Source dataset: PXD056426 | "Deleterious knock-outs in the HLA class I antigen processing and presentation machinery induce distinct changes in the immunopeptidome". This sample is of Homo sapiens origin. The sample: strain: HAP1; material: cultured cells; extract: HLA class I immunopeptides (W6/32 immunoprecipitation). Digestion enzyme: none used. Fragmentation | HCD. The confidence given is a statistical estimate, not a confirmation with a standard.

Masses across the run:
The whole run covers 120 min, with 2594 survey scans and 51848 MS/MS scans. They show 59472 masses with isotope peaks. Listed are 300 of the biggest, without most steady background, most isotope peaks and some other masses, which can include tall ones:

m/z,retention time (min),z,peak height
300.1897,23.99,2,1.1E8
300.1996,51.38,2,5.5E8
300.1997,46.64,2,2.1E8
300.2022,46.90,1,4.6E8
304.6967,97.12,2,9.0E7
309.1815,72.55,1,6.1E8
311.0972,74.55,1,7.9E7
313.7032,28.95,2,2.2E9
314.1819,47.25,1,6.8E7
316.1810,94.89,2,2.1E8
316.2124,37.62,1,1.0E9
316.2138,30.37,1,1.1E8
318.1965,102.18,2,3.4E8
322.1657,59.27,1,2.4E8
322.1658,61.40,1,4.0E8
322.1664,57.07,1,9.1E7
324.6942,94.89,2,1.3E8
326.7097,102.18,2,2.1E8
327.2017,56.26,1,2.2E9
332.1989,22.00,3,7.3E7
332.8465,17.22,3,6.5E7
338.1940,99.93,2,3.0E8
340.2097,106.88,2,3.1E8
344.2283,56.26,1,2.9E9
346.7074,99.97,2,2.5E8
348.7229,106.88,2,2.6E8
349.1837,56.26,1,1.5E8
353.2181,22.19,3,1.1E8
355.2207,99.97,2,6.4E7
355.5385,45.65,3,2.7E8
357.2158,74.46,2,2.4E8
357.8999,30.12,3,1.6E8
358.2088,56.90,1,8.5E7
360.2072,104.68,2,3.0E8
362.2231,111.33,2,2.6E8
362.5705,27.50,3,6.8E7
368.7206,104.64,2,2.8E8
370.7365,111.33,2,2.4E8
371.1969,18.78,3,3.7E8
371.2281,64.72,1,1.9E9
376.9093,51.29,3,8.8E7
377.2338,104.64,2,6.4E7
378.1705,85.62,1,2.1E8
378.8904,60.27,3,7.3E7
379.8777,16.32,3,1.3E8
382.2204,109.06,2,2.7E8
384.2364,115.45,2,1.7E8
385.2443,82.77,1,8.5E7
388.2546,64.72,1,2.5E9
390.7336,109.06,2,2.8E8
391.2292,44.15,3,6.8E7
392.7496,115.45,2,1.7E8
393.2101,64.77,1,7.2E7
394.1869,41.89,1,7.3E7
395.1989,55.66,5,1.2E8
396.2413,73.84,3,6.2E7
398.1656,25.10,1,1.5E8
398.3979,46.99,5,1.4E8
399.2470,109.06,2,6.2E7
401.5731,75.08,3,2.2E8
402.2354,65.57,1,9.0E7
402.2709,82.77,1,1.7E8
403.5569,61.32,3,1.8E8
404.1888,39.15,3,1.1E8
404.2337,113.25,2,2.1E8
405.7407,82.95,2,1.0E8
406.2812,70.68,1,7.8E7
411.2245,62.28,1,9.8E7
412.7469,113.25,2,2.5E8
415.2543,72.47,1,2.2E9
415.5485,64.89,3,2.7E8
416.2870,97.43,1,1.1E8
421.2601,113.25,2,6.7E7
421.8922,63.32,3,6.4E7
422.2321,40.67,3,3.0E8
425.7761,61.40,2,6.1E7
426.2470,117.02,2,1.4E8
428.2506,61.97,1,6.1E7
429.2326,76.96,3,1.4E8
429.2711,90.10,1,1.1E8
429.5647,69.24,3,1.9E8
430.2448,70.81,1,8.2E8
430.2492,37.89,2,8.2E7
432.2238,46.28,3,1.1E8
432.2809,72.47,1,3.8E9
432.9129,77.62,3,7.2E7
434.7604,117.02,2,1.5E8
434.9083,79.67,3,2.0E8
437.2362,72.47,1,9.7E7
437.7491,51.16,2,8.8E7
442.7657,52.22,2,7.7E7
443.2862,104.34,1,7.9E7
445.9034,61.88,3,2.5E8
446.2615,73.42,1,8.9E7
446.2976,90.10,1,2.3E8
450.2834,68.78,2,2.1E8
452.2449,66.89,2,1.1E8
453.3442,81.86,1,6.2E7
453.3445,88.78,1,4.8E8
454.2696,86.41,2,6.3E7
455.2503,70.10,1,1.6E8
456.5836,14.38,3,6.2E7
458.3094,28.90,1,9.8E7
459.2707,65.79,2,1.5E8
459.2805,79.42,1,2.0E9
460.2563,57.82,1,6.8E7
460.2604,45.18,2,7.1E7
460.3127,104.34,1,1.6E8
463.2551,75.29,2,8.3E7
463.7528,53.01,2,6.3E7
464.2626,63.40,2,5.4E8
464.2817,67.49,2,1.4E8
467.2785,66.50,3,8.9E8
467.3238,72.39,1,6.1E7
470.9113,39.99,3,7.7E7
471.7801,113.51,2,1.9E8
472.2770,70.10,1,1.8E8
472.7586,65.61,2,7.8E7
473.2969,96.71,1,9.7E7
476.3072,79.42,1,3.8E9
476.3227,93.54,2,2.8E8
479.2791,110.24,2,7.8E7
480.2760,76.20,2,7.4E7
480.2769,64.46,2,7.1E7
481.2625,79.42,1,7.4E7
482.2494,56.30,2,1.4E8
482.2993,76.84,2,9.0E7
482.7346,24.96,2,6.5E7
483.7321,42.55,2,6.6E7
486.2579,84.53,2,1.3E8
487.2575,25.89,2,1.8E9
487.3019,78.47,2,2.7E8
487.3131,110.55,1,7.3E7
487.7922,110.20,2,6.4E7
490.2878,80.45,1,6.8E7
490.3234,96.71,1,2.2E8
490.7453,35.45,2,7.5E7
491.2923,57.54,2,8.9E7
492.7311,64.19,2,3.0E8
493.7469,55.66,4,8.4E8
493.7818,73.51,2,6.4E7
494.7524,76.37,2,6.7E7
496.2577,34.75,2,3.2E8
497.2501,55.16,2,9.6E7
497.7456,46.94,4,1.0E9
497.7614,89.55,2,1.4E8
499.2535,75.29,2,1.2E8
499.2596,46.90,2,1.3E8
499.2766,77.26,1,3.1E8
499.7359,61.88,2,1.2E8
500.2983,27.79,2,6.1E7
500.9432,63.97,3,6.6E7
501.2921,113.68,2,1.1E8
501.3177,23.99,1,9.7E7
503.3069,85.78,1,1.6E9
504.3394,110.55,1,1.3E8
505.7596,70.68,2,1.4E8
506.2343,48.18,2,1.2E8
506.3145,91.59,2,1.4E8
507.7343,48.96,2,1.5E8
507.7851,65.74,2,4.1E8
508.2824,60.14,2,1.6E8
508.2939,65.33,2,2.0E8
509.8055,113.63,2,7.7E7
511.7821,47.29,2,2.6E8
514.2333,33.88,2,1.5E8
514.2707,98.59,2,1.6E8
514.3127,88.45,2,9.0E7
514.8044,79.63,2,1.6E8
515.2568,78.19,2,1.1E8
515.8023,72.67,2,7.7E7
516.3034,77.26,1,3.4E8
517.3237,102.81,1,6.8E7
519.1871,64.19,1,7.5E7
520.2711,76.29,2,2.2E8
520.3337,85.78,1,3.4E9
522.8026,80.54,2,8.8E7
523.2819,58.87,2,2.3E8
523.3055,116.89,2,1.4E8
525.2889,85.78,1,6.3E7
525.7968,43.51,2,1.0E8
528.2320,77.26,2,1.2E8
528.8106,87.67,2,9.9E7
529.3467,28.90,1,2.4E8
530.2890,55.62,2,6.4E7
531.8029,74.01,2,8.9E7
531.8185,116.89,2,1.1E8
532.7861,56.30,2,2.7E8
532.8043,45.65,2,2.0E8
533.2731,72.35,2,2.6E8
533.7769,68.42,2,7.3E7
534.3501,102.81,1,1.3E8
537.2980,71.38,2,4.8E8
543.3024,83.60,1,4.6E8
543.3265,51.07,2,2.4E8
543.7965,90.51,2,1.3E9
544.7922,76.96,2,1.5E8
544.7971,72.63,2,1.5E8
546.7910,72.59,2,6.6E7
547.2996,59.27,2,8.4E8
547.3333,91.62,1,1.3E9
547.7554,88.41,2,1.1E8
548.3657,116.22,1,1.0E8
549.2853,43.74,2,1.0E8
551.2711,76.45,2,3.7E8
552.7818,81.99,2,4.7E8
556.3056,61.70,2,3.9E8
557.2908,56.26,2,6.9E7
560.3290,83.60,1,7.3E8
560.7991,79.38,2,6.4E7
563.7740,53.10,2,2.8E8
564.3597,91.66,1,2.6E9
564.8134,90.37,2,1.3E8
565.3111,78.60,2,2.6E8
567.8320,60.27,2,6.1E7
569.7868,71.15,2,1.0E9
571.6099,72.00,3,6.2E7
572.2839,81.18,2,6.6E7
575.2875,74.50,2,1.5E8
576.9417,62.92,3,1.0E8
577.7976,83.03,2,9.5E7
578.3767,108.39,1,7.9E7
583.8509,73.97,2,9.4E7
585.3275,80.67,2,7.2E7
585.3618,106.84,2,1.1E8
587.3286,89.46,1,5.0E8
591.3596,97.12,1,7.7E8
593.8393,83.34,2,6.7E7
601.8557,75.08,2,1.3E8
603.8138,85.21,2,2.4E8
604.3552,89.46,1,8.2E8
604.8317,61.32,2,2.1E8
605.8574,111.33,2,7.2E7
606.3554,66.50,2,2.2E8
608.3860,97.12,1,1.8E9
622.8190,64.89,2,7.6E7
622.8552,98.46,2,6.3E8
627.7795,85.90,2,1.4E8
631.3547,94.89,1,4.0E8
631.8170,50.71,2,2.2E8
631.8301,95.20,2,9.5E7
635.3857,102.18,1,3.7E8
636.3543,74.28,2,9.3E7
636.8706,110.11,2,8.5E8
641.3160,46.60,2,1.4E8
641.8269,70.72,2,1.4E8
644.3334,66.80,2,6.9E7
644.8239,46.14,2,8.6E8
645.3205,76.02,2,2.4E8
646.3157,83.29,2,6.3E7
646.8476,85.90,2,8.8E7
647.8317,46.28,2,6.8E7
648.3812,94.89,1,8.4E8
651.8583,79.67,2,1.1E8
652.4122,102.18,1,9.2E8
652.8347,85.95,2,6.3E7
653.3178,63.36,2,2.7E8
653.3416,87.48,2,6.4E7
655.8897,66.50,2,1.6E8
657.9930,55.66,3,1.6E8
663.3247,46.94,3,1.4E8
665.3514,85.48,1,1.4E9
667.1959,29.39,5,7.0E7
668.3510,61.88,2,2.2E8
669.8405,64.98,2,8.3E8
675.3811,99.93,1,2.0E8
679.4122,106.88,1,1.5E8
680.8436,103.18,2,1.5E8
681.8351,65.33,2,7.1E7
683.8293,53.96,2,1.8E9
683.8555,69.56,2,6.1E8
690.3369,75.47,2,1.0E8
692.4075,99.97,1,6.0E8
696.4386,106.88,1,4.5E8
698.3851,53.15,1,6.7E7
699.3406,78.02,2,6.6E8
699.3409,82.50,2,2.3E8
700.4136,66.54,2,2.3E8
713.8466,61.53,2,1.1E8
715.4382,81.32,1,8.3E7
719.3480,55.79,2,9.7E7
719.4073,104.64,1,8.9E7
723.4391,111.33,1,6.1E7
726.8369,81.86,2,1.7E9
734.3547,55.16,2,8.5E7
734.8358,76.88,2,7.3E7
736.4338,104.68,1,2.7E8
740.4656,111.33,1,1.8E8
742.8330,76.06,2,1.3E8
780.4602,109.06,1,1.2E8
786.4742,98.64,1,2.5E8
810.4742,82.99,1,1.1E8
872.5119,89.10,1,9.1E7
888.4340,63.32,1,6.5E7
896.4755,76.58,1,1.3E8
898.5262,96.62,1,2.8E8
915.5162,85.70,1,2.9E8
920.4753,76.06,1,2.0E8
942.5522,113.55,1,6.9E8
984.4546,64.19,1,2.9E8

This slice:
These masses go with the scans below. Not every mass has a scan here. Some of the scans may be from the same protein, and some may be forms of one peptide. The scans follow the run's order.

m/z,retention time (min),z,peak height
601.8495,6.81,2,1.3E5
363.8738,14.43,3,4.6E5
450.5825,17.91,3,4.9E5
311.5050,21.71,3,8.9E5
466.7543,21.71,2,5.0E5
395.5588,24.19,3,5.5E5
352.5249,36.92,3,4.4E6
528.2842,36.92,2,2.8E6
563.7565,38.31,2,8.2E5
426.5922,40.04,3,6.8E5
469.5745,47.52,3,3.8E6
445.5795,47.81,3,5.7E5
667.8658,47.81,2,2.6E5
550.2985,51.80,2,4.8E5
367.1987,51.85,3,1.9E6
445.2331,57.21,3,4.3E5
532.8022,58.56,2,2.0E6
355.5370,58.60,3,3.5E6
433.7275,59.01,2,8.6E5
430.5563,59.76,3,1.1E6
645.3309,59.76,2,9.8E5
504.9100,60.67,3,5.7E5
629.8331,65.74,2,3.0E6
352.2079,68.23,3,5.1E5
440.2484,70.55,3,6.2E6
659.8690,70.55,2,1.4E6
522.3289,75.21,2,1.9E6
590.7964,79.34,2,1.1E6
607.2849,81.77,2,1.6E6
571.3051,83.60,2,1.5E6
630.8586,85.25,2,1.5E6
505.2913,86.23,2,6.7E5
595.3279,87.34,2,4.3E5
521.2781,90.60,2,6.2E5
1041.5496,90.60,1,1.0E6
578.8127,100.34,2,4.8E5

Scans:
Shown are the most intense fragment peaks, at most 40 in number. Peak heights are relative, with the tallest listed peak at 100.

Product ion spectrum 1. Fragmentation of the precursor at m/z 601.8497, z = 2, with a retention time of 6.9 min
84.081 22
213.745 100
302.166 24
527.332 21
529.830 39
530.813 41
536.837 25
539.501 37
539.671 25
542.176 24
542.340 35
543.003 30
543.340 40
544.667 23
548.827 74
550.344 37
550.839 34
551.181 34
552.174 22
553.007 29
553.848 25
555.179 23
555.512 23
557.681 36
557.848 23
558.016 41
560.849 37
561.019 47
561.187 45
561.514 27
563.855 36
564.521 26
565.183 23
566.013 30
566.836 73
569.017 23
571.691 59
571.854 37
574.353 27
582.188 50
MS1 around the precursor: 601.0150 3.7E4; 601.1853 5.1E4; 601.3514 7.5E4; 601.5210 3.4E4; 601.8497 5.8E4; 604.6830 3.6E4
Ranked matches: no peptide assigned

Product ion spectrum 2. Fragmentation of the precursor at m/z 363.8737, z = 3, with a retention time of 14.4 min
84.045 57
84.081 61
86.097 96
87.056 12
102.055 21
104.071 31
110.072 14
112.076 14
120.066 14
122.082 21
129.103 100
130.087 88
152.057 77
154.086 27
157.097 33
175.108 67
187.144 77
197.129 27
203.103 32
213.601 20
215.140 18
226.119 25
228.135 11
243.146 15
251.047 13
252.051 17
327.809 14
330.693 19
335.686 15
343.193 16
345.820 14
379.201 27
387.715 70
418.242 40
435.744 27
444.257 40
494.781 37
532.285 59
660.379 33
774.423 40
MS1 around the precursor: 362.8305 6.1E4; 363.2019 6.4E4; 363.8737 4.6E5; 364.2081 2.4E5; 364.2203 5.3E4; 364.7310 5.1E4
Ranked matches:
1. TTINKNARAT	confident
Source protein: Large ribosomal subunit protein eL28 (RPL28, P46779)
Fragment assignments:
| m/z | ion |
|---|---|
| 120.066 | y1 +T |
| 418.242 | y4 +ARA |
| 532.285 | y5 +N |
| 660.379 | y6 +K |
| 330.693 | y6++ |
| 774.423 | y7 +N |
| 387.715 | y7++ |
| 444.257 | y8++ +I |
| 494.781 | y9++ +T |
| 203.103 | b2 +TT |
| 102.055 | y1-H2O |
| 379.201 | y7-NH3++ |
| 435.744 | y8-NH3++ |
| 175.108 | a2 |
| 187.144 | TI-CO internal |
| 197.129 | TI-H2O internal |
| 215.140 | TI internal |
| 228.135 | IN internal |
| 243.146 | NK internal |
| 84.081 | imm(K-NH3) |
| 86.097 | imm(L/I) |
| 87.056 | imm(N) |

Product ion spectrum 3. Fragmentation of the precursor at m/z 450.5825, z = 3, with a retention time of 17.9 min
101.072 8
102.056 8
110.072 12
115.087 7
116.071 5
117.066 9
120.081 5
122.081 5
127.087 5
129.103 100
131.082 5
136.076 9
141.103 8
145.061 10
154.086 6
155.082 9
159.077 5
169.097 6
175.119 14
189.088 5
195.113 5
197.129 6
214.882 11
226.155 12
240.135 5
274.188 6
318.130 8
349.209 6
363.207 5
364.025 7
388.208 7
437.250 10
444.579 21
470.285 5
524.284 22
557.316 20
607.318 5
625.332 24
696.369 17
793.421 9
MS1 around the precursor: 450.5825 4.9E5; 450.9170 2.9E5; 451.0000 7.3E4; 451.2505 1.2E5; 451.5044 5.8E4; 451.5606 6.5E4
Ranked matches:
1. SGQRKPATSYVR	confident
Source protein: Large ribosomal subunit protein eL28 (RPL28, P46779)
Fragment assignments:
| m/z | ion |
|---|---|
| 175.119 | y1 +R |
| 274.188 | y2 +V |
| 437.250 | y3 +Y |
| 524.284 | y4 +S |
| 625.332 | y5 +T |
| 696.369 | y6 +A |
| 793.421 | y7 +P |
| 145.061 | b2 +SG |
| 557.316 | b5 +QRK |
| 363.207 | b7++ +PA |
| 607.318 | y5-H2O |
| 388.208 | y7-H2O++ |
| 117.066 | a2 |
| 444.579 | precursor-H2O+++ |
| 141.103 | PA-CO internal |
| 169.097 | PA internal |
| 189.088 | TS internal |
| 226.155 | KP internal |
| 470.285 | GQRK internal |
| 101.072 | imm(Q) |
| 136.076 | imm(Y) |

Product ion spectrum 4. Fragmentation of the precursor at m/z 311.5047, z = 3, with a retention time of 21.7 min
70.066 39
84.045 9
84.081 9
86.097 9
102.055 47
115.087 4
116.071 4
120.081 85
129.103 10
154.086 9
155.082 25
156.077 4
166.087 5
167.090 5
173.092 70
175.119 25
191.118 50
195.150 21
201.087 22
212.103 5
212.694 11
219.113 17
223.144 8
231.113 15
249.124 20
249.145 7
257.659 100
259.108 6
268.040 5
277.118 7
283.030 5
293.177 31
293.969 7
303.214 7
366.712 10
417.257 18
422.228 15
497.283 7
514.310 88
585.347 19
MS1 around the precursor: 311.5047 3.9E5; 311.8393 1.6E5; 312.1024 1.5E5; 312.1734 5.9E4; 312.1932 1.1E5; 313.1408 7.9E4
Ranked matches:
1. AEFAPNKR	confident
Source protein: Non-POU domain-containing octamer-binding protein (NONO, Q15233)
Fragment assignments:
| m/z | ion |
|---|---|
| 175.119 | y1 +R |
| 303.214 | y2 +K |
| 417.257 | y3 +N |
| 514.310 | y4 +P |
| 257.659 | y4++ |
| 585.347 | y5 +A |
| 293.177 | y5++ |
| 366.712 | y6++ +F |
| 201.087 | b2 +AE |
| 497.283 | y4-NH3 |
| 249.145 | y4-NH3++ |
| 422.228 | y7-H2O++ |
| 173.092 | a2 |
| 191.118 | FA-CO internal |
| 212.103 | PN internal |
| 219.113 | FA internal |
| 249.124 | EF-CO internal |
| 259.108 | EF-H2O internal |
| 277.118 | EF internal |
| 70.066 | imm(P) |
| 84.045 | imm(E-H2O) |
| 84.081 | imm(K-NH3) |
| 102.055 | imm(E) |
| 120.081 | imm(F) |

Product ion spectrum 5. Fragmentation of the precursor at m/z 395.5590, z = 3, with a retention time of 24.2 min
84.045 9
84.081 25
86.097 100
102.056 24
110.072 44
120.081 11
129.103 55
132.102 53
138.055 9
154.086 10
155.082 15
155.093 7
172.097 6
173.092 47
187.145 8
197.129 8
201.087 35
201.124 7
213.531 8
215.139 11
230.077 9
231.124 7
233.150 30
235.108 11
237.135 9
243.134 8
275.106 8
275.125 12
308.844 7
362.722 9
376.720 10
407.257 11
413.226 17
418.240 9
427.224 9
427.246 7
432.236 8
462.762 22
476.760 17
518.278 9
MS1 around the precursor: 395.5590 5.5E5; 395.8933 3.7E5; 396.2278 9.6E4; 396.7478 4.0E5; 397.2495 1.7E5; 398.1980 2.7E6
Ranked matches:
1. AELKHHHVTL	probable
Source protein: Nesprin-2 (SYNE2, Q8WXH0)
Fragment assignments:
| m/z | ion |
|---|---|
| 132.102 | y1 +L |
| 233.150 | y2 +T |
| 201.087 | b2 +AE |
| 427.224 | b7++ |
| 476.760 | b8++ +V |
| 215.139 | y2-H2O |
| 427.246 | y7-H2O++ |
| 518.278 | b9-H2O++ |
| 173.092 | a2 |
| 201.124 | VT internal |
| 237.135 | HV internal |
| 243.134 | EL internal |
| 275.125 | HH internal |
| 84.045 | imm(E-H2O) |
| 84.081 | imm(K-NH3) |
| 86.097 | imm(L/I) |
| 102.056 | imm(E) |
| 110.072 | imm(H) |

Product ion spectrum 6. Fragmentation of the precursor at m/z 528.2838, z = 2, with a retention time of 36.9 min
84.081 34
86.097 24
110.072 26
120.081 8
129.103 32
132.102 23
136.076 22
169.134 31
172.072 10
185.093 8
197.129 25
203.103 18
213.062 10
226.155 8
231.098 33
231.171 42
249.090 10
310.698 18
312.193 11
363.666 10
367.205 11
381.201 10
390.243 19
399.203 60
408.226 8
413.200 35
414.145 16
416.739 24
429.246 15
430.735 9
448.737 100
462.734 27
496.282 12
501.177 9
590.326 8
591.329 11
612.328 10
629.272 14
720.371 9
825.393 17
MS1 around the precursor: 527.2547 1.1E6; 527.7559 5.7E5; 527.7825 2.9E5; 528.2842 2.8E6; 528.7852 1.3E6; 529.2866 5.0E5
Ranked matches:
1. M(+15.99)EHSKPVVL	confident
Source protein: Nesprin-2 (SYNE2, Q8WXH0)
Fragment assignments:
| m/z | ion |
|---|---|
| 132.102 | y1 +L |
| 231.171 | y2 +V |
| 390.243 | y7++ |
| 414.145 | b3 +M(+15.99)EH |
| 501.177 | b4 +S |
| 629.272 | b5 +K |
| 363.666 | b6++ +P |
| 825.393 | b7 +V |
| 413.200 | b7++ |
| 462.734 | b8++ +V |
| 249.090 | a2 |
| 496.282 | precursor-CH4SO++ |
| 84.081 | imm(K-NH3) |
| 86.097 | imm(L/I) |
| 110.072 | imm(H) |

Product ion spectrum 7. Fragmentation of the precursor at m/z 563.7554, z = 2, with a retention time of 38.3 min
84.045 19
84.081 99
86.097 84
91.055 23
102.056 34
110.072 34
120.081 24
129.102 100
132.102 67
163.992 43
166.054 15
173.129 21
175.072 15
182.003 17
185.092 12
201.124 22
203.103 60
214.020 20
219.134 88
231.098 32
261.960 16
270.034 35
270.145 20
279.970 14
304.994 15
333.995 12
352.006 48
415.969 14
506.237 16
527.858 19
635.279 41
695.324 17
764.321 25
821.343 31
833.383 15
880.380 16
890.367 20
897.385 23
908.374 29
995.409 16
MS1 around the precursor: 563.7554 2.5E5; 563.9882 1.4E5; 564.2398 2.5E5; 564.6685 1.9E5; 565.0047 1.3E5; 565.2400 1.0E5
Ranked matches:
1. REGYEEGSSL	confident
Source protein: Protein LTO1 homolog (LTO1, Q8WV07)
Fragment assignments:
| m/z | ion |
|---|---|
| 132.102 | y1 +L |
| 219.134 | y2 +S |
| 506.237 | b4 |
| 635.279 | b5 +E |
| 764.321 | b6 +E |
| 821.343 | b7 +G |
| 908.374 | b8 +S |
| 995.409 | b9 +S |
| 201.124 | y2-H2O |
| 890.367 | b8-H2O |
| 880.380 | a8 |
| 84.045 | imm(E-H2O) |
| 86.097 | imm(L/I) |
| 102.056 | imm(E) |

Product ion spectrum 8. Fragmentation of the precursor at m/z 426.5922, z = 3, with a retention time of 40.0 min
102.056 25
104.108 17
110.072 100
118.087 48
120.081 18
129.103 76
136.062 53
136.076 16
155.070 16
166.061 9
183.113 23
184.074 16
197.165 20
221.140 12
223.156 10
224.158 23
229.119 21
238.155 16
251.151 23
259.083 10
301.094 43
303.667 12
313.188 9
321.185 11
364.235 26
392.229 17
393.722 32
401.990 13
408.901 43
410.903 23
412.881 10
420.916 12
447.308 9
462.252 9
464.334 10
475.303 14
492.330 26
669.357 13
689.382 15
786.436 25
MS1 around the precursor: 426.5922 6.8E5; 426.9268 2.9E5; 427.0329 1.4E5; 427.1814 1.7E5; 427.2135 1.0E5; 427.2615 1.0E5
Ranked matches:
1. KLIHPSKLNEV	probable
Source protein: Kinesin-associated protein 3 (KIFAP3, Q92845)
Fragment assignments:
| m/z | ion |
|---|---|
| 118.087 | y1 +V |
| 689.382 | y6 |
| 786.436 | y7 +P |
| 393.722 | y7++ |
| 462.252 | y8++ +H |
| 492.330 | b4 |
| 229.119 | y2-H2O |
| 475.303 | b4-NH3 |
| 238.155 | b4-NH3++ |
| 464.334 | a4 |
| 420.916 | precursor-NH3+++ |
| 313.188 | PSK internal |
| 364.235 | LIH internal |
| 669.357 | PSKLNE internal |
| 102.056 | imm(E) |
| 110.072 | imm(H) |

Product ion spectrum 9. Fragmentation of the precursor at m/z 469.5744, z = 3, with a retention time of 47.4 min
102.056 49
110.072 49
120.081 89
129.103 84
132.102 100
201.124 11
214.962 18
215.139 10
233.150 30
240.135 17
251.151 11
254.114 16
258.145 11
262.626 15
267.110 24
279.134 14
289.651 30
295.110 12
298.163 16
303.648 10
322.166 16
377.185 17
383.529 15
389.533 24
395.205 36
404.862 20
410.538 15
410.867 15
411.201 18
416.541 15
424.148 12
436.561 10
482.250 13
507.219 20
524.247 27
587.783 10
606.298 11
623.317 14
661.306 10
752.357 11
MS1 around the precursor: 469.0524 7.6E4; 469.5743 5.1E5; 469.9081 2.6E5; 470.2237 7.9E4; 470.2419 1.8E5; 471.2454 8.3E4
Ranked matches:
1. KEHEVEKM(+15.99)FTL	confident
Source protein: Vacuolar protein sorting-associated protein 33A (VPS33A, Q96AX1)
Fragment assignments:
| m/z | ion |
|---|---|
| 132.102 | y1 +L |
| 233.150 | y2 +T |
| 258.145 | b2 +KE |
| 395.205 | b3 +H |
| 524.247 | b4 +E |
| 262.626 | b4++ |
| 623.317 | b5 +V |
| 752.357 | b6 +E |
| 587.783 | b9++ +KM(+15.99)F |
| 215.139 | y2-H2O |
| 240.135 | b2-H2O |
| 507.219 | b4-NH3 |
| 254.114 | b4-NH3++ |
| 303.648 | b5-NH3++ |
| 267.110 | EH internal |
| 295.110 | M(+15.99)F internal |
| 102.056 | imm(E) |
| 110.072 | imm(H) |
| 120.081 | imm(F) |

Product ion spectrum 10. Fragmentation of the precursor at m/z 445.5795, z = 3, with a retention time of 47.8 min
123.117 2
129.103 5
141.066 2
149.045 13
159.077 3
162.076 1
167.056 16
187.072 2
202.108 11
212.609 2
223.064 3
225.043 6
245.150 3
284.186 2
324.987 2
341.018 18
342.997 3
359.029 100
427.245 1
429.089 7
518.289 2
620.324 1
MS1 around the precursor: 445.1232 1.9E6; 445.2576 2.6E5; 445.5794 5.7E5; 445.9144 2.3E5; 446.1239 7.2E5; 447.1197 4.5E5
Ranked matches:
1. GEISSKLSEKSGL	probable
Source protein: ORC ubiquitin ligase 1 (OBI1, Q5W0B1)
Fragment assignments:
| m/z | ion |
|---|---|
| 620.324 | y6 |
| 518.289 | y10++ |
| 187.072 | b2 +GE |
| 159.077 | a2 |

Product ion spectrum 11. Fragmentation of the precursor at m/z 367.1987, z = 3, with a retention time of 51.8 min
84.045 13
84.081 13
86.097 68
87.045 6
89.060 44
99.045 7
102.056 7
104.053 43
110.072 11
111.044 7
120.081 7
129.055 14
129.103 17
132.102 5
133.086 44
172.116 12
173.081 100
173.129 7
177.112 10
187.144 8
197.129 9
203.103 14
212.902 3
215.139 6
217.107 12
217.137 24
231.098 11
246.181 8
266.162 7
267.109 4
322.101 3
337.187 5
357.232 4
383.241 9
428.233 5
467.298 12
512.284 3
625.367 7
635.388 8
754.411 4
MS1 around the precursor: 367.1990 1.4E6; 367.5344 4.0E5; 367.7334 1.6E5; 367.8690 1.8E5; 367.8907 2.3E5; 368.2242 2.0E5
Ranked matches:
1. MLTEIEHKV	confident
Source protein: Nesprin-2 (SYNE2, Q8WXH0)
Fragment assignments:
| m/z | ion |
|---|---|
| 246.181 | y2 +KV |
| 383.241 | y3 +H |
| 512.284 | y4 +E |
| 625.367 | y5 +I |
| 754.411 | y6 +E |
| 428.233 | y7++ +T |
| 217.137 | a2 |
| 84.045 | imm(E-H2O) |
| 84.081 | imm(K-NH3) |
| 86.097 | imm(L/I) |
| 102.056 | imm(E) |
| 104.053 | imm(M) |
| 110.072 | imm(H) |

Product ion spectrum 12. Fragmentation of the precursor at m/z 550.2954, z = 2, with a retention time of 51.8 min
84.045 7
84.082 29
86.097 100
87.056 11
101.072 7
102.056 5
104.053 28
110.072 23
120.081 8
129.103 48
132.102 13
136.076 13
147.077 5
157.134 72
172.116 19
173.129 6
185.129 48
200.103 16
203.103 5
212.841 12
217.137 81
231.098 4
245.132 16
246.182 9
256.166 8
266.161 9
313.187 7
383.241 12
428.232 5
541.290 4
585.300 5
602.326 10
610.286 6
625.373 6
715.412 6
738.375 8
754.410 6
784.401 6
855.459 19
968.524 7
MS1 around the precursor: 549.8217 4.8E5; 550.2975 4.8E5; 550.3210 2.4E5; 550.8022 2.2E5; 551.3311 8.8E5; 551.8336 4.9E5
Same neutral mass as scan 11, in a different charge state and at about the same time. Shared peaks include scan 11's y2, y3, y5, y6 and y7++.
Ranked matches:
1. MLTEIEHKV	confident
Source protein: Nesprin-2 (SYNE2, Q8WXH0)
Fragment assignments:
| m/z | ion |
|---|---|
| 246.182 | y2 +KV |
| 383.241 | y3 +H |
| 625.373 | y5 +IE |
| 313.187 | y5++ |
| 754.410 | y6 +E |
| 855.459 | y7 +T |
| 428.232 | y7++ |
| 245.132 | b2 +ML |
| 217.137 | a2 |
| 541.290 | precursor-H2O++ |
| 203.103 | TE-CO internal |
| 231.098 | TE internal |
| 266.161 | HK internal |
| 84.045 | imm(E-H2O) |
| 84.082 | imm(K-NH3) |
| 86.097 | imm(L/I) |
| 102.056 | imm(E) |
| 104.053 | imm(M) |
| 110.072 | imm(H) |

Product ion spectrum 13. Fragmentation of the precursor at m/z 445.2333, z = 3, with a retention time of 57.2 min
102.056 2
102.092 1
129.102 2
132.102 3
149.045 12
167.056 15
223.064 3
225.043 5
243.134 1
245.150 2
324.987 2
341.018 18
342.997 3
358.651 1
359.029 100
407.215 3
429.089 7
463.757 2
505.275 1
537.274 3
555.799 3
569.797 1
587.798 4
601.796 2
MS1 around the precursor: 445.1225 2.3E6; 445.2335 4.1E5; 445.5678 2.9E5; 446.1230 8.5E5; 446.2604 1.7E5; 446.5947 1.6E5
Ranked matches:
1. RELEERIM(+15.99)EL	probable
Source protein: Band 4.1-like protein 1 (EPB41L1, Q9H4G0)
Fragment assignments:
| m/z | ion |
|---|---|
| 132.102 | y1 +L |
| 407.215 | b6++ |
| 463.757 | b7++ +I |
| 537.274 | b8++ +M(+15.99) |
| 601.796 | b9++ +E |
| 243.134 | y2-H2O |
| 102.056 | imm(E) |

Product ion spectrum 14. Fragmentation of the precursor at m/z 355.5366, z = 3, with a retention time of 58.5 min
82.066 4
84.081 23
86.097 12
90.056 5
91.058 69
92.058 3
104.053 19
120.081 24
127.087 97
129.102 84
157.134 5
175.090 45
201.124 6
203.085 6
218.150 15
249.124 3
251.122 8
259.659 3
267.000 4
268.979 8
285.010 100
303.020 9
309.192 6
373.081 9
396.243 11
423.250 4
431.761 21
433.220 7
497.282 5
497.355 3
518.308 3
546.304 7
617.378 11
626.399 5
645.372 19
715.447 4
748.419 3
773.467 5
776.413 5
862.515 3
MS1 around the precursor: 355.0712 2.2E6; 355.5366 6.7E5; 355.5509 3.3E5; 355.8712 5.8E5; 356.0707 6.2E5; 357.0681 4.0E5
Ranked matches:
1. AMFERIVKA	confident
Source protein: cAMP-dependent protein kinase type II-alpha regulatory subunit (PRKAR2A, P13861)
Fragment assignments:
| m/z | ion |
|---|---|
| 90.056 | y1 +A |
| 218.150 | y2 +K |
| 715.447 | y6 |
| 862.515 | y7 +F |
| 431.761 | y7++ |
| 497.282 | y8++ +M |
| 203.085 | b2 +AM |
| 201.124 | y2-NH3 |
| 423.250 | y7-NH3++ |
| 175.090 | a2 |
| 433.220 | FER internal |
| 497.355 | RIVK internal |
| 546.304 | FERI internal |
| 84.081 | imm(K-NH3) |
| 86.097 | imm(L/I) |
| 104.053 | imm(M) |
| 120.081 | imm(F) |

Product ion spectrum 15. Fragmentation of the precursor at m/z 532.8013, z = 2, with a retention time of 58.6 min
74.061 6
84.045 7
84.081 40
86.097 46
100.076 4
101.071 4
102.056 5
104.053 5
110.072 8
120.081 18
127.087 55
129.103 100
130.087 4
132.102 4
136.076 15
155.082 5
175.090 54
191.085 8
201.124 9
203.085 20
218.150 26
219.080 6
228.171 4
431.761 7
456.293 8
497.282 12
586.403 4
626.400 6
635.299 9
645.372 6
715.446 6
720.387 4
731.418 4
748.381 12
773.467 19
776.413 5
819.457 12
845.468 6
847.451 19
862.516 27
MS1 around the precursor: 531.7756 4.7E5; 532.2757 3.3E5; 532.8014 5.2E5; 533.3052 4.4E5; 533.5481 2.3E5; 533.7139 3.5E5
The same neutral mass as scan 14, at another charge and at about the same time. Shared peaks include scan 14's b2, y2, y6, y7, y7++ and y8++.
Ranked matches:
1. AMFERIVKA	confident
Source protein: cAMP-dependent protein kinase type II-alpha regulatory subunit (PRKAR2A, P13861)
Fragment assignments:
| m/z | ion |
|---|---|
| 218.150 | y2 +KA |
| 586.403 | y5 +RIV |
| 715.446 | y6 +E |
| 862.516 | y7 +F |
| 431.761 | y7++ |
| 497.282 | y8++ +M |
| 203.085 | b2 +AM |
| 635.299 | b5 +FER |
| 748.381 | b6 +I |
| 847.451 | b7 +V |
| 201.124 | y2-NH3 |
| 175.090 | a2 |
| 720.387 | a6 |
| 819.457 | a7 |
| 228.171 | VK internal |
| 84.045 | imm(E-H2O) |
| 84.081 | imm(K-NH3) |
| 86.097 | imm(L/I) |
| 102.056 | imm(E) |
| 104.053 | imm(M) |
| 120.081 | imm(F) |

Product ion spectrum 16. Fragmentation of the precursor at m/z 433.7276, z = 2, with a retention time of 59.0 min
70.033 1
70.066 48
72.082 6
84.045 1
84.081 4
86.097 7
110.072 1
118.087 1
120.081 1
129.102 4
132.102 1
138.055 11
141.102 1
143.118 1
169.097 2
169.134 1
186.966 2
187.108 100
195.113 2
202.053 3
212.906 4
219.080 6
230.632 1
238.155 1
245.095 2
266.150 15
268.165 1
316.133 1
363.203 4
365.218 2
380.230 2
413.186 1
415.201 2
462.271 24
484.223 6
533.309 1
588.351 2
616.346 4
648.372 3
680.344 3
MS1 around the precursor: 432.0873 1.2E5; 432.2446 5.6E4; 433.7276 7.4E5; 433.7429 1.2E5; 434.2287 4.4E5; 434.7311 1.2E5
Ranked matches:
1. AM(+15.99)PPAPVPA	confident
Source protein: Non-POU domain-containing octamer-binding protein (NONO, Q15233)
Fragment assignments:
| m/z | ion |
|---|---|
| 187.108 | y2 +PA |
| 648.372 | y7 |
| 219.080 | b2 +AM(+15.99) |
| 316.133 | b3 +P |
| 413.186 | b4 +P |
| 484.223 | b5 +A |
| 680.344 | b7 +PV |
| 169.097 | y2-H2O |
| 268.165 | y3-H2O |
| 365.218 | y4-H2O |
| 616.346 | b7-CH4SO |
| 195.113 | PP internal |
| 245.095 | M(+15.99)P internal |
| 266.150 | PPA internal |
| 363.203 | PPAP internal |
| 462.271 | PPAPV internal |
| 70.066 | imm(P) |
| 72.082 | imm(V) |

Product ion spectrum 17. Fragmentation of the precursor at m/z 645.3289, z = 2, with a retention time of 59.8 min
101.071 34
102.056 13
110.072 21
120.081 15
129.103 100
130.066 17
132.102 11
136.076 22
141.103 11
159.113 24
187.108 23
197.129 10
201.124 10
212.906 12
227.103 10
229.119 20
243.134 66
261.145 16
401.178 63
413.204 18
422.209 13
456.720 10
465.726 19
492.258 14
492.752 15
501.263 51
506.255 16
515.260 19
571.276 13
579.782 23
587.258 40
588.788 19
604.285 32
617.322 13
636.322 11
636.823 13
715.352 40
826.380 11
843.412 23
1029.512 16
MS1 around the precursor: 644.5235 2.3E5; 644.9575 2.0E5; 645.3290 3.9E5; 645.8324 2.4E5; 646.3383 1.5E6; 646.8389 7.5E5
Ranked matches:
1. REDWKQSVEL	confident
Source protein: Kinesin-associated protein 3 (KIFAP3, Q92845)
Fragment assignments:
| m/z | ion |
|---|---|
| 132.102 | y1 +L |
| 261.145 | y2 +E |
| 401.178 | b3 +RED |
| 587.258 | b4 +W |
| 715.352 | b5 +K |
| 843.412 | b6 +Q |
| 422.209 | b6++ |
| 465.726 | b7++ +S |
| 1029.512 | b8 +V |
| 515.260 | b8++ |
| 579.782 | b9++ +E |
| 243.134 | y2-H2O |
| 826.380 | b6-NH3 |
| 413.204 | b6-H2O++ |
| 456.720 | b7-H2O++ |
| 506.255 | b8-H2O++ |
| 636.322 | precursor-H2O++ |
| 159.113 | SV-CO internal |
| 187.108 | SV internal |
| 201.124 | VE-CO internal |
| 229.119 | VE internal |
| 101.071 | imm(Q) |
| 102.056 | imm(E) |
| 636.823 | precursor-H2O++ iso1 |

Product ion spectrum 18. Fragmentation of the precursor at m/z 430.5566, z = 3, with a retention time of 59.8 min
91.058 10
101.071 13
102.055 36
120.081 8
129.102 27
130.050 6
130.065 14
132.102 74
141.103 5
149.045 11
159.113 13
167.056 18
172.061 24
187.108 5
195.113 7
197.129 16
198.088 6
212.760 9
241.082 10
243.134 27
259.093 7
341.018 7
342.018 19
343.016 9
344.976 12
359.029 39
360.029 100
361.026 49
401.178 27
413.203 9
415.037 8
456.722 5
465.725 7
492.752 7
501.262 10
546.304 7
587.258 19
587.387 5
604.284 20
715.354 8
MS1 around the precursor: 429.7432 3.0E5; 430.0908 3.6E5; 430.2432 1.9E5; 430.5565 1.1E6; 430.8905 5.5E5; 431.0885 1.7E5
The same neutral mass as scan 17, at another charge and at about the same time. Recurring here: that scan's b3, b4, b5, b7++ and y1.
Ranked matches:
1. REDWKQSVEL	confident
Source protein: Kinesin-associated protein 3 (KIFAP3, Q92845)
Fragment assignments:
| m/z | ion |
|---|---|
| 132.102 | y1 +L |
| 401.178 | b3 +RED |
| 587.258 | b4 +W |
| 715.354 | b5 +K |
| 465.725 | b7++ +QS |
| 243.134 | y2-H2O |
| 413.203 | b6-H2O++ |
| 456.722 | b7-H2O++ |
| 101.071 | imm(Q) |
| 102.055 | imm(E) |

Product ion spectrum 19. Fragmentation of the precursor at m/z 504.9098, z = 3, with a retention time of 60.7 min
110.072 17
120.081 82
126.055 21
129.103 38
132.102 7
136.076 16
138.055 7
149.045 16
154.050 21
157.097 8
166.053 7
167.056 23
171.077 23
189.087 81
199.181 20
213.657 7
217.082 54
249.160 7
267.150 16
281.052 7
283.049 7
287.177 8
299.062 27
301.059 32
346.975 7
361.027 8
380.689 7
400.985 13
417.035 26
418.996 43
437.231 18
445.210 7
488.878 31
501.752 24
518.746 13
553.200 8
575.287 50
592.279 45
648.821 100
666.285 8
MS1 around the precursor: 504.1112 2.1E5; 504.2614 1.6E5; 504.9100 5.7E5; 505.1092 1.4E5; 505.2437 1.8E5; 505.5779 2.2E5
Ranked matches:
1. SEFFEQGDRERL	confident
Source protein: Dual 3',5'-cyclic-AMP and -GMP phosphodiesterase 11A (PDE11A, Q9HCR9)
Fragment assignments:
| m/z | ion |
|---|---|
| 132.102 | y1 +L |
| 287.177 | y4++ +RER |
| 437.231 | y7++ +QGD |
| 501.752 | y8++ +E |
| 575.287 | y9++ +F |
| 648.821 | y10++ +F |
| 217.082 | b2 +SE |
| 189.087 | a2 |
| 120.081 | imm(F) |

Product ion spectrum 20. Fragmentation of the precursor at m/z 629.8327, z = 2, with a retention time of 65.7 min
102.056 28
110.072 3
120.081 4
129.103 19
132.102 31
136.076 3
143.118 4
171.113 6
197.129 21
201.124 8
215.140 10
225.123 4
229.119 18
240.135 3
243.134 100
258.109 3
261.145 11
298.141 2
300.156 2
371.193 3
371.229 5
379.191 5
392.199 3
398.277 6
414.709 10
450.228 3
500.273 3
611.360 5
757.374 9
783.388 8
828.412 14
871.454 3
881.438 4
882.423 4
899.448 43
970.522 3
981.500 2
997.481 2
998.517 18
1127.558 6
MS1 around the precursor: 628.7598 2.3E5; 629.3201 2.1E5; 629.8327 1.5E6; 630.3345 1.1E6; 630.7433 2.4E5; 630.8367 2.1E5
Ranked matches:
1. KEIEQEAAVEL	confident
Source protein: Cytochrome b-c1 complex subunit Rieske, mitochondrial (UQCRFS1, P47985)
Fragment assignments:
| m/z | ion |
|---|---|
| 132.102 | y1 +L |
| 261.145 | y2 +E |
| 371.229 | b3 +KEI |
| 500.273 | b4 +E |
| 757.374 | b6 +QE |
| 379.191 | b6++ |
| 828.412 | b7 +A |
| 414.709 | b7++ |
| 899.448 | b8 +A |
| 450.228 | b8++ |
| 998.517 | b9 +V |
| 1127.558 | b10 +E |
| 243.134 | y2-H2O |
| 240.135 | b2-H2O |
| 881.438 | b8-H2O |
| 882.423 | b8-NH3 |
| 871.454 | a8 |
| 970.522 | a9 |
| 143.118 | AV-CO internal |
| 171.113 | AV internal |
| 201.124 | VE-CO internal |
| 229.119 | VE internal |
| 258.109 | EQ internal |
| 300.156 | AVE internal |
| 371.193 | IEQ internal |
| 102.056 | imm(E) |

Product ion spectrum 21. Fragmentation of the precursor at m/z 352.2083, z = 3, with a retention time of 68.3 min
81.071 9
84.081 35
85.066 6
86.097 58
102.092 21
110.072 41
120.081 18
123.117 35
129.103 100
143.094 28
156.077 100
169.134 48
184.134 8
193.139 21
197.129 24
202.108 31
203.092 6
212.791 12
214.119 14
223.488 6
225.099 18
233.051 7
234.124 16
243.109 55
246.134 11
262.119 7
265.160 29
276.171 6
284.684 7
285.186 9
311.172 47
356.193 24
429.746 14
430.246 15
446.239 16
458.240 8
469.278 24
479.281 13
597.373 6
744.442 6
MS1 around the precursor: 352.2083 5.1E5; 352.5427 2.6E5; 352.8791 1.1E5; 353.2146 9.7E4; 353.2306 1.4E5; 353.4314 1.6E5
Ranked matches:
1. PVNFKLLSH	confident
Source protein: Hemoglobin subunit alpha (HBA1, P69905) (or a close relative)
Fragment assignments:
| m/z | ion |
|---|---|
| 156.077 | y1 +H |
| 243.109 | y2 +S |
| 356.193 | y3 +L |
| 469.278 | y4 +L |
| 597.373 | y5 +K |
| 744.442 | y6 +F |
| 429.746 | y7++ +N |
| 479.281 | y8++ +V |
| 197.129 | b2 +PV |
| 311.172 | b3 +N |
| 458.240 | b4 +F |
| 225.099 | y2-H2O |
| 169.134 | a2 |
| 430.246 | a4 |
| 214.119 | VN internal |
| 234.124 | NF-CO internal |
| 262.119 | NF internal |
| 276.171 | FK internal |
| 84.081 | imm(K-NH3) |
| 86.097 | imm(L/I) |
| 110.072 | imm(H) |
| 120.081 | imm(F) |

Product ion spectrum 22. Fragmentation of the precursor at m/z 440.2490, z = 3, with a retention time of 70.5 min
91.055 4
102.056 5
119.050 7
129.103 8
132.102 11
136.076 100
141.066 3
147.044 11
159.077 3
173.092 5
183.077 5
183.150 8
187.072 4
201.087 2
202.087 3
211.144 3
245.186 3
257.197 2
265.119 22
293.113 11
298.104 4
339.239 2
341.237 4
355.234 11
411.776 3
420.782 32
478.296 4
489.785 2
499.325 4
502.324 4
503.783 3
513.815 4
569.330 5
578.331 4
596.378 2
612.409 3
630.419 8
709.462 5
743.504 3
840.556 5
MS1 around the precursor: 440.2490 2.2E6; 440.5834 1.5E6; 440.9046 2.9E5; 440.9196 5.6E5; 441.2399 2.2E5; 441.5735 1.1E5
Ranked matches:
1. YEADPLKKELL	confident
Source protein: Glutathione S-transferase C-terminal domain-containing protein (GSTCD, Q8NEC7)
Fragment assignments:
| m/z | ion |
|---|---|
| 132.102 | y1 +L |
| 245.186 | y2 +L |
| 502.324 | y4 +KE |
| 630.419 | y5 +K |
| 743.504 | y6 +L |
| 840.556 | y7 +P |
| 420.782 | y7++ |
| 478.296 | y8++ +D |
| 513.815 | y9++ +A |
| 578.331 | y10++ +E |
| 293.113 | b2 +YE |
| 612.409 | y5-H2O |
| 411.776 | y7-H2O++ |
| 569.330 | y10-H2O++ |
| 265.119 | a2 |
| 159.077 | AD-CO internal |
| 173.092 | EA-CO internal |
| 183.077 | EA-H2O internal |
| 183.150 | PL-CO internal |
| 187.072 | AD internal |
| 201.087 | EA internal |
| 211.144 | PL internal |
| 257.197 | KK internal |
| 339.239 | PLK internal |
| 499.325 | LKKE internal |
| 596.378 | PLKKE internal |
| 709.462 | PLKKEL internal |
| 102.056 | imm(E) |
| 136.076 | imm(Y) |

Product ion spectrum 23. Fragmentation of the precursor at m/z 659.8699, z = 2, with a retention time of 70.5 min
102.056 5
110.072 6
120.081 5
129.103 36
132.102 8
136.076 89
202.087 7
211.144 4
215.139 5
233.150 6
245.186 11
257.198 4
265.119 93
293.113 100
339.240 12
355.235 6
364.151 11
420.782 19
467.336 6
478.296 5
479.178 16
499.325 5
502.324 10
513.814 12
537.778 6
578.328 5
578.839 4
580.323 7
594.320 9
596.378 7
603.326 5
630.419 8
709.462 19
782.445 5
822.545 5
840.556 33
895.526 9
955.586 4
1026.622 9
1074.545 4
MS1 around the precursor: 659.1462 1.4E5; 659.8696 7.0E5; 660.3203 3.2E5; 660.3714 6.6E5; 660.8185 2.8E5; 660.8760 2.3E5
Same neutral mass as scan 22, in a different charge state and at about the same time. Shared peaks include scan 22's y1, y2, y4, y5, y7, y7++, y8++ and y9++.
Ranked matches:
1. YEADPLKKELL	confident
Source protein: Glutathione S-transferase C-terminal domain-containing protein (GSTCD, Q8NEC7)
Fragment assignments:
| m/z | ion |
|---|---|
| 132.102 | y1 +L |
| 245.186 | y2 +L |
| 502.324 | y4 +KE |
| 630.419 | y5 +K |
| 840.556 | y7 +PL |
| 420.782 | y7++ |
| 955.586 | y8 +D |
| 478.296 | y8++ |
| 1026.622 | y9 +A |
| 513.814 | y9++ |
| 293.113 | b2 +YE |
| 364.151 | b3 +A |
| 479.178 | b4 +D |
| 1074.545 | b9 |
| 537.778 | b9++ |
| 594.320 | b10++ +L |
| 822.545 | y7-H2O |
| 265.119 | a2 |
| 211.144 | PL internal |
| 257.198 | KK internal |
| 339.240 | PLK internal |
| 467.336 | PLKK internal |
| 499.325 | LKKE internal |
| 596.378 | PLKKE internal |
| 709.462 | PLKKEL internal |
| 102.056 | imm(E) |
| 136.076 | imm(Y) |

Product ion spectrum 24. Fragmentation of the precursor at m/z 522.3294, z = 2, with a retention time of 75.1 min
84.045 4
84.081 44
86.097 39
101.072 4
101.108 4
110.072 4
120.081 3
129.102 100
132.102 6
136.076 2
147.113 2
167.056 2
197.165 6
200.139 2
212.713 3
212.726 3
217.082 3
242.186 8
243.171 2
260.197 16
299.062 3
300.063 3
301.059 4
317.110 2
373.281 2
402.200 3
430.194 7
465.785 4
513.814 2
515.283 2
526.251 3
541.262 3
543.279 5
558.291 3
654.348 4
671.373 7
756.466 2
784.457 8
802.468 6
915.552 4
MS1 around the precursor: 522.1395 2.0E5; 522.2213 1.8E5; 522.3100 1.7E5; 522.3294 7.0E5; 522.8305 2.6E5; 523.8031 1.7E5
Ranked matches:
1. KLSDNILKL	confident
Source protein: Nesprin-2 (SYNE2, Q8WXH0)
Fragment assignments:
| m/z | ion |
|---|---|
| 132.102 | y1 +L |
| 260.197 | y2 +K |
| 373.281 | y3 +L |
| 802.468 | y7 |
| 915.552 | y8 +L |
| 242.186 | b2 +KL |
| 558.291 | b5 +SDN |
| 671.373 | b6 +I |
| 784.457 | b7 +L |
| 243.171 | y2-NH3 |
| 541.262 | b5-NH3 |
| 654.348 | b6-NH3 |
| 101.108 | a1 |
| 756.466 | a7 |
| 513.814 | precursor-NH3++ |
| 317.110 | SDN internal |
| 430.194 | LSDN internal |
| 84.081 | imm(K-NH3) |
| 86.097 | imm(L/I) |

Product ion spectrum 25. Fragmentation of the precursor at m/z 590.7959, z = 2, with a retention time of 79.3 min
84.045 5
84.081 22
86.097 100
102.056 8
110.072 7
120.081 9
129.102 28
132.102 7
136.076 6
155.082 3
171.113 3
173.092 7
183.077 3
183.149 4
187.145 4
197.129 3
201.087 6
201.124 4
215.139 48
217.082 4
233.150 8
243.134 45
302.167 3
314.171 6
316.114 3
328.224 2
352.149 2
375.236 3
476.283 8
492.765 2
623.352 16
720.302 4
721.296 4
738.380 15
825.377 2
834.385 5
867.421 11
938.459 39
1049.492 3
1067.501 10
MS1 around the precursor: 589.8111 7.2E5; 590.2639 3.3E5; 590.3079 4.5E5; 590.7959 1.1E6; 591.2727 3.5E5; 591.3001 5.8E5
Ranked matches:
1. IEAEDFTSRL	confident
Source protein: Transcription initiation factor TFIID subunit 4 (TAF4, O00268)
Fragment assignments:
| m/z | ion |
|---|---|
| 132.102 | y1 +L |
| 375.236 | y3 +SR |
| 476.283 | y4 +T |
| 623.352 | y5 +F |
| 738.380 | y6 +D |
| 867.421 | y7 +E |
| 938.459 | y8 +A |
| 1067.501 | y9 +E |
| 243.134 | b2 +IE |
| 314.171 | b3 +A |
| 1049.492 | b9 |
| 215.139 | a2 |
| 173.092 | EA-CO internal |
| 183.077 | EA-H2O internal |
| 201.087 | EA internal |
| 316.114 | AED internal |
| 84.045 | imm(E-H2O) |
| 86.097 | imm(L/I) |
| 102.056 | imm(E) |
| 120.081 | imm(F) |

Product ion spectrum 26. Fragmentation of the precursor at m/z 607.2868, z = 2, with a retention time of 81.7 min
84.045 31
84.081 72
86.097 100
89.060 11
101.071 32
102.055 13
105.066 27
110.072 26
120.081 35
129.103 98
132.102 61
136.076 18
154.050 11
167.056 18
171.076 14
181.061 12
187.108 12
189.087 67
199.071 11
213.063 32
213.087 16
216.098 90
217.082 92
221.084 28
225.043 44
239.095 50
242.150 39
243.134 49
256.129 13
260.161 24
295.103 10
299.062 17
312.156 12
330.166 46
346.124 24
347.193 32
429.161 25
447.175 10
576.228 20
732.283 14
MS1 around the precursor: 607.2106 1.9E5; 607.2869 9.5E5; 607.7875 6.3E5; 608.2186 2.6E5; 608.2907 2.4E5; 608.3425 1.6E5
Ranked matches:
1. SEETFSSVSQL	confident
Source protein: Serine/threonine-protein kinase 17B (STK17B, O94768)
Fragment assignments:
| m/z | ion |
|---|---|
| 132.102 | y1 +L |
| 260.161 | y2 +Q |
| 347.193 | y3 +S |
| 217.082 | b2 +SE |
| 346.124 | b3 +E |
| 447.175 | b4 +T |
| 242.150 | y2-H2O |
| 243.134 | y2-NH3 |
| 330.166 | y3-NH3 |
| 199.071 | b2-H2O |
| 429.161 | b4-H2O |
| 576.228 | b5-H2O |
| 189.087 | a2 |
| 187.108 | SV internal |
| 216.098 | SQ internal |
| 84.045 | imm(E-H2O) |
| 86.097 | imm(L/I) |
| 101.071 | imm(Q) |
| 102.055 | imm(E) |
| 120.081 | imm(F) |

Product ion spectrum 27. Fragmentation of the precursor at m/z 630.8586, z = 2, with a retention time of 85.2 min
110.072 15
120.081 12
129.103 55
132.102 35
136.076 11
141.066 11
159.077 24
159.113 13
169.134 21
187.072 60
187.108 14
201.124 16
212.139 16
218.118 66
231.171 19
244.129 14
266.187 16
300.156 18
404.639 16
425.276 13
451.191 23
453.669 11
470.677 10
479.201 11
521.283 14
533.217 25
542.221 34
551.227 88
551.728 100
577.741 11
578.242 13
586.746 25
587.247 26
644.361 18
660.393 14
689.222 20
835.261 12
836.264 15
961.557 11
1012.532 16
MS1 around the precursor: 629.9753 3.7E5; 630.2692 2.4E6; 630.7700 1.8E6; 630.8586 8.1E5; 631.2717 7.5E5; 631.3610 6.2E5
Ranked matches:
1. GEISTIDKVSVL	probable
Source protein: Prolyl 4-hydroxylase subunit alpha-1 (P4HA1, P13674)
Fragment assignments:
| m/z | ion |
|---|---|
| 132.102 | y1 +L |
| 231.171 | y2 +V |
| 660.393 | y6 |
| 961.557 | y9 +STI |
| 187.072 | b2 +GE |
| 300.156 | b3 +I |
| 1012.532 | b10-H2O |
| 159.077 | a2 |

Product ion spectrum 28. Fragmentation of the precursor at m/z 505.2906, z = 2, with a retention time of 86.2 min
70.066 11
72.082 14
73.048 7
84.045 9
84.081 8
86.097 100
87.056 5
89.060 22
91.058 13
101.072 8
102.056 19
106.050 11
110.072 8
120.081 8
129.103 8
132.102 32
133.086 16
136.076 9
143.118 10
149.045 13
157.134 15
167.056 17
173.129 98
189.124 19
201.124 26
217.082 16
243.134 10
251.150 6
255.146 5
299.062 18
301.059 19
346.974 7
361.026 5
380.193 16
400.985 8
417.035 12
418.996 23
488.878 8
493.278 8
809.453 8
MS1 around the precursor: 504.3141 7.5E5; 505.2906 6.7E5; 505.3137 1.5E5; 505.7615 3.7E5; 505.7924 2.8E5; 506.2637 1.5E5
Ranked matches:
1. TVPGPGALQGL	possible
2. SLIEHLQGL	unlikely
Fragment assignments, taking the likeliest candidate:
| m/z | ion |
|---|---|
| 132.102 | y1 +L |
| 189.124 | y2 +G |
| 809.453 | y9 |
| 201.124 | b2 +TV |
| 173.129 | a2 |
| 380.193 | PGPGA internal |
| 493.278 | PGPGAL internal |
| 70.066 | imm(P) |
| 72.082 | imm(V) |
| 84.045 | imm(Q-NH3) |
| 86.097 | imm(L/I) |
| 101.072 | imm(Q) |

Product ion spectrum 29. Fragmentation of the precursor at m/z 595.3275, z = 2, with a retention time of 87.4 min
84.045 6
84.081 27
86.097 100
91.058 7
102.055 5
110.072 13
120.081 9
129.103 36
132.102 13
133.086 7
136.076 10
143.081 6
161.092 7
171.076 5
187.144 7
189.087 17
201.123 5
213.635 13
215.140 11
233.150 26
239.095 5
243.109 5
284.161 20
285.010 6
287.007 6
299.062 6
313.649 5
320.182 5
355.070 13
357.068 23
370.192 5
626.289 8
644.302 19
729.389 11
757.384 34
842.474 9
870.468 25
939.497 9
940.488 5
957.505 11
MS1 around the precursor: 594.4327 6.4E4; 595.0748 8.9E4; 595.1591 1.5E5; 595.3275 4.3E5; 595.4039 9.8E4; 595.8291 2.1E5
Ranked matches: none found

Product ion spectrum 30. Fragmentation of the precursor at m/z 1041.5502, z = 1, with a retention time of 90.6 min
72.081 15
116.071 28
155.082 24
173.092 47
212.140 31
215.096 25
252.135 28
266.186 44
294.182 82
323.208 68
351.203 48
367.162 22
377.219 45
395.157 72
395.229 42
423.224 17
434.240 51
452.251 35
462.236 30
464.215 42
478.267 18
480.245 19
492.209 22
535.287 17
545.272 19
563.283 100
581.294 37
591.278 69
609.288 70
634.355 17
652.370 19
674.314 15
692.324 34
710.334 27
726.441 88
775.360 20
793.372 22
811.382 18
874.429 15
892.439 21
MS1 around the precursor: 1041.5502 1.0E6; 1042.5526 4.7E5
Ranked matches:
1. EEGPPVTTVL	probable
Source protein: Pyruvate dehydrogenase E1 component subunit alpha, somatic form, mitochondrial (PDHA1, P08559) (or a close relative)
Fragment assignments:
| m/z | ion |
|---|---|
| 726.441 | y7 |
| 609.288 | b6 |
| 710.334 | b7 +T |
| 811.382 | b8 +T |
| 492.209 | b5-H2O |
| 591.278 | b6-H2O |
| 692.324 | b7-H2O |
| 793.372 | b8-H2O |
| 892.439 | b9-H2O |
| 581.294 | a6 |
| 252.135 | GPP internal |
| 294.182 | PPV internal |
| 351.203 | GPPV internal |
| 395.229 | PPVT internal |
| 72.081 | imm(V) |

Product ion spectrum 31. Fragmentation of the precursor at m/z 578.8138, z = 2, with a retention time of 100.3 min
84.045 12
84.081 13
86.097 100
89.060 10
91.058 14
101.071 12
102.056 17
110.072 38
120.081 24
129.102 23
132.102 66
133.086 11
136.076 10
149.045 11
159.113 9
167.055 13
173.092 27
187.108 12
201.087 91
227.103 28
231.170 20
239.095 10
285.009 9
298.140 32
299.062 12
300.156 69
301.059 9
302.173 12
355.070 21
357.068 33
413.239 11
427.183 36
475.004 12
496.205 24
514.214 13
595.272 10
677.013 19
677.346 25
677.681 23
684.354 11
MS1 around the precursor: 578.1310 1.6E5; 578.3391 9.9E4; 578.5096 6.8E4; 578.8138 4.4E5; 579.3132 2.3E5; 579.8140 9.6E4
Ranked matches:
1. AEVLPEAESVL	confident
Source protein: Laminin subunit gamma-3 (LAMC3, Q9Y6N6)
Fragment assignments:
| m/z | ion |
|---|---|
| 132.102 | y1 +L |
| 231.170 | y2 +V |
| 201.087 | b2 +AE |
| 300.156 | b3 +V |
| 413.239 | b4 +L |
| 173.092 | a2 |
| 159.113 | SV-CO internal |
| 187.108 | SV internal |
| 227.103 | PE internal |
| 298.140 | PEA internal |
| 427.183 | PEAE internal |
| 514.214 | PEAES internal |
| 84.045 | imm(E-H2O) |
| 86.097 | imm(L/I) |
| 102.056 | imm(E) |

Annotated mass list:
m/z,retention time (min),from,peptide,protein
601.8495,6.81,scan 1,not assigned,-
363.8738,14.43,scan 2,TTINKNARAT,RPL28
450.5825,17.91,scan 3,SGQRKPATSYVR,RPL28
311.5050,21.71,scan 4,AEFAPNKR,NONO
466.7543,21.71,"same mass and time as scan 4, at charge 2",AEFAPNKR,NONO
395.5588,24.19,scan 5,AELKHHHVTL,SYNE2
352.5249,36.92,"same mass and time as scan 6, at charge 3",M(+15.99)EHSKPVVL,SYNE2
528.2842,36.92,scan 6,M(+15.99)EHSKPVVL,SYNE2
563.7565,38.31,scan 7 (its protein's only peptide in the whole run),REGYEEGSSL,LTO1 (rests on one peptide)
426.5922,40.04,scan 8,KLIHPSKLNEV,KIFAP3
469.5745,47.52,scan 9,KEHEVEKM(+15.99)FTL,VPS33A
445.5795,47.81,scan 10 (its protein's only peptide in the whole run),GEISSKLSEKSGL,OBI1 (rests on one peptide)
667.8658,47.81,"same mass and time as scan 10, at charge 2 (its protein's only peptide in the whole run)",GEISSKLSEKSGL,OBI1 (rests on one peptide)
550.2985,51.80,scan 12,MLTEIEHKV,SYNE2
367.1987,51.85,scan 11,MLTEIEHKV,SYNE2
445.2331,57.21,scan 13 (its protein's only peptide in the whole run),RELEERIM(+15.99)EL,EPB41L1 (rests on one peptide)
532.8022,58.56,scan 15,AMFERIVKA,PRKAR2A
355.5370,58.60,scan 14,AMFERIVKA,PRKAR2A
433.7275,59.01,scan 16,AM(+15.99)PPAPVPA,NONO
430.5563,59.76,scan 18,REDWKQSVEL,KIFAP3
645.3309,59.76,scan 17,REDWKQSVEL,KIFAP3
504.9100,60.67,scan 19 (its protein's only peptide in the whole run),SEFFEQGDRERL,PDE11A (rests on one peptide)
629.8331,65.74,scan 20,KEIEQEAAVEL,UQCRFS1
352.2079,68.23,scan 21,PVNFKLLSH,HBA1 (or a close relative)
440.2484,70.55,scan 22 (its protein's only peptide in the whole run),YEADPLKKELL,GSTCD (rests on one peptide)
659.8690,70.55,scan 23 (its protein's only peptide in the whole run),YEADPLKKELL,GSTCD (rests on one peptide)
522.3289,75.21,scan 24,KLSDNILKL,SYNE2
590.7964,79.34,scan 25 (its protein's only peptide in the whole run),IEAEDFTSRL,TAF4 (rests on one peptide)
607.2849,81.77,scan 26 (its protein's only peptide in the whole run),SEETFSSVSQL,STK17B (rests on one peptide)
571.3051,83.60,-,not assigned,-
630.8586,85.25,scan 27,GEISTIDKVSVL,P4HA1
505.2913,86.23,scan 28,TVPGPGALQGL (only a guess),-
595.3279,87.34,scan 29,not assigned,-
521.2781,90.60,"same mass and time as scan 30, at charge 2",EEGPPVTTVL,PDHA1 (or a close relative)
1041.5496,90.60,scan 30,EEGPPVTTVL,PDHA1 (or a close relative)
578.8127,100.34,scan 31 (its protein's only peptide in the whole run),AEVLPEAESVL,LAMC3 (rests on one peptide)

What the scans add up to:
- Scans 2 and 3: 2 peptides of Large ribosomal subunit protein eL28 (RPL28, P46779). These scans cover residues 68-89 of its 137 residues.
- Scans 4 and 16: 2 peptides of Non-POU domain-containing octamer-binding protein (NONO, Q15233). These scans cover residues 400-408 and 461-468 of its 471 residues.
- Scans 5, 6, 11, 12 and 24: 4 peptides of Nesprin-2 (SYNE2, Q8WXH0). These scans cover residues 948-956, 2868-2877, 4282-4290 and 5300-5308 of its 6885 residues.
- Scans 8, 17 and 18: 2 peptides of Kinesin-associated protein 3 (KIFAP3, Q92845). These scans cover residues 79-89 and 184-193 of its 792 residues.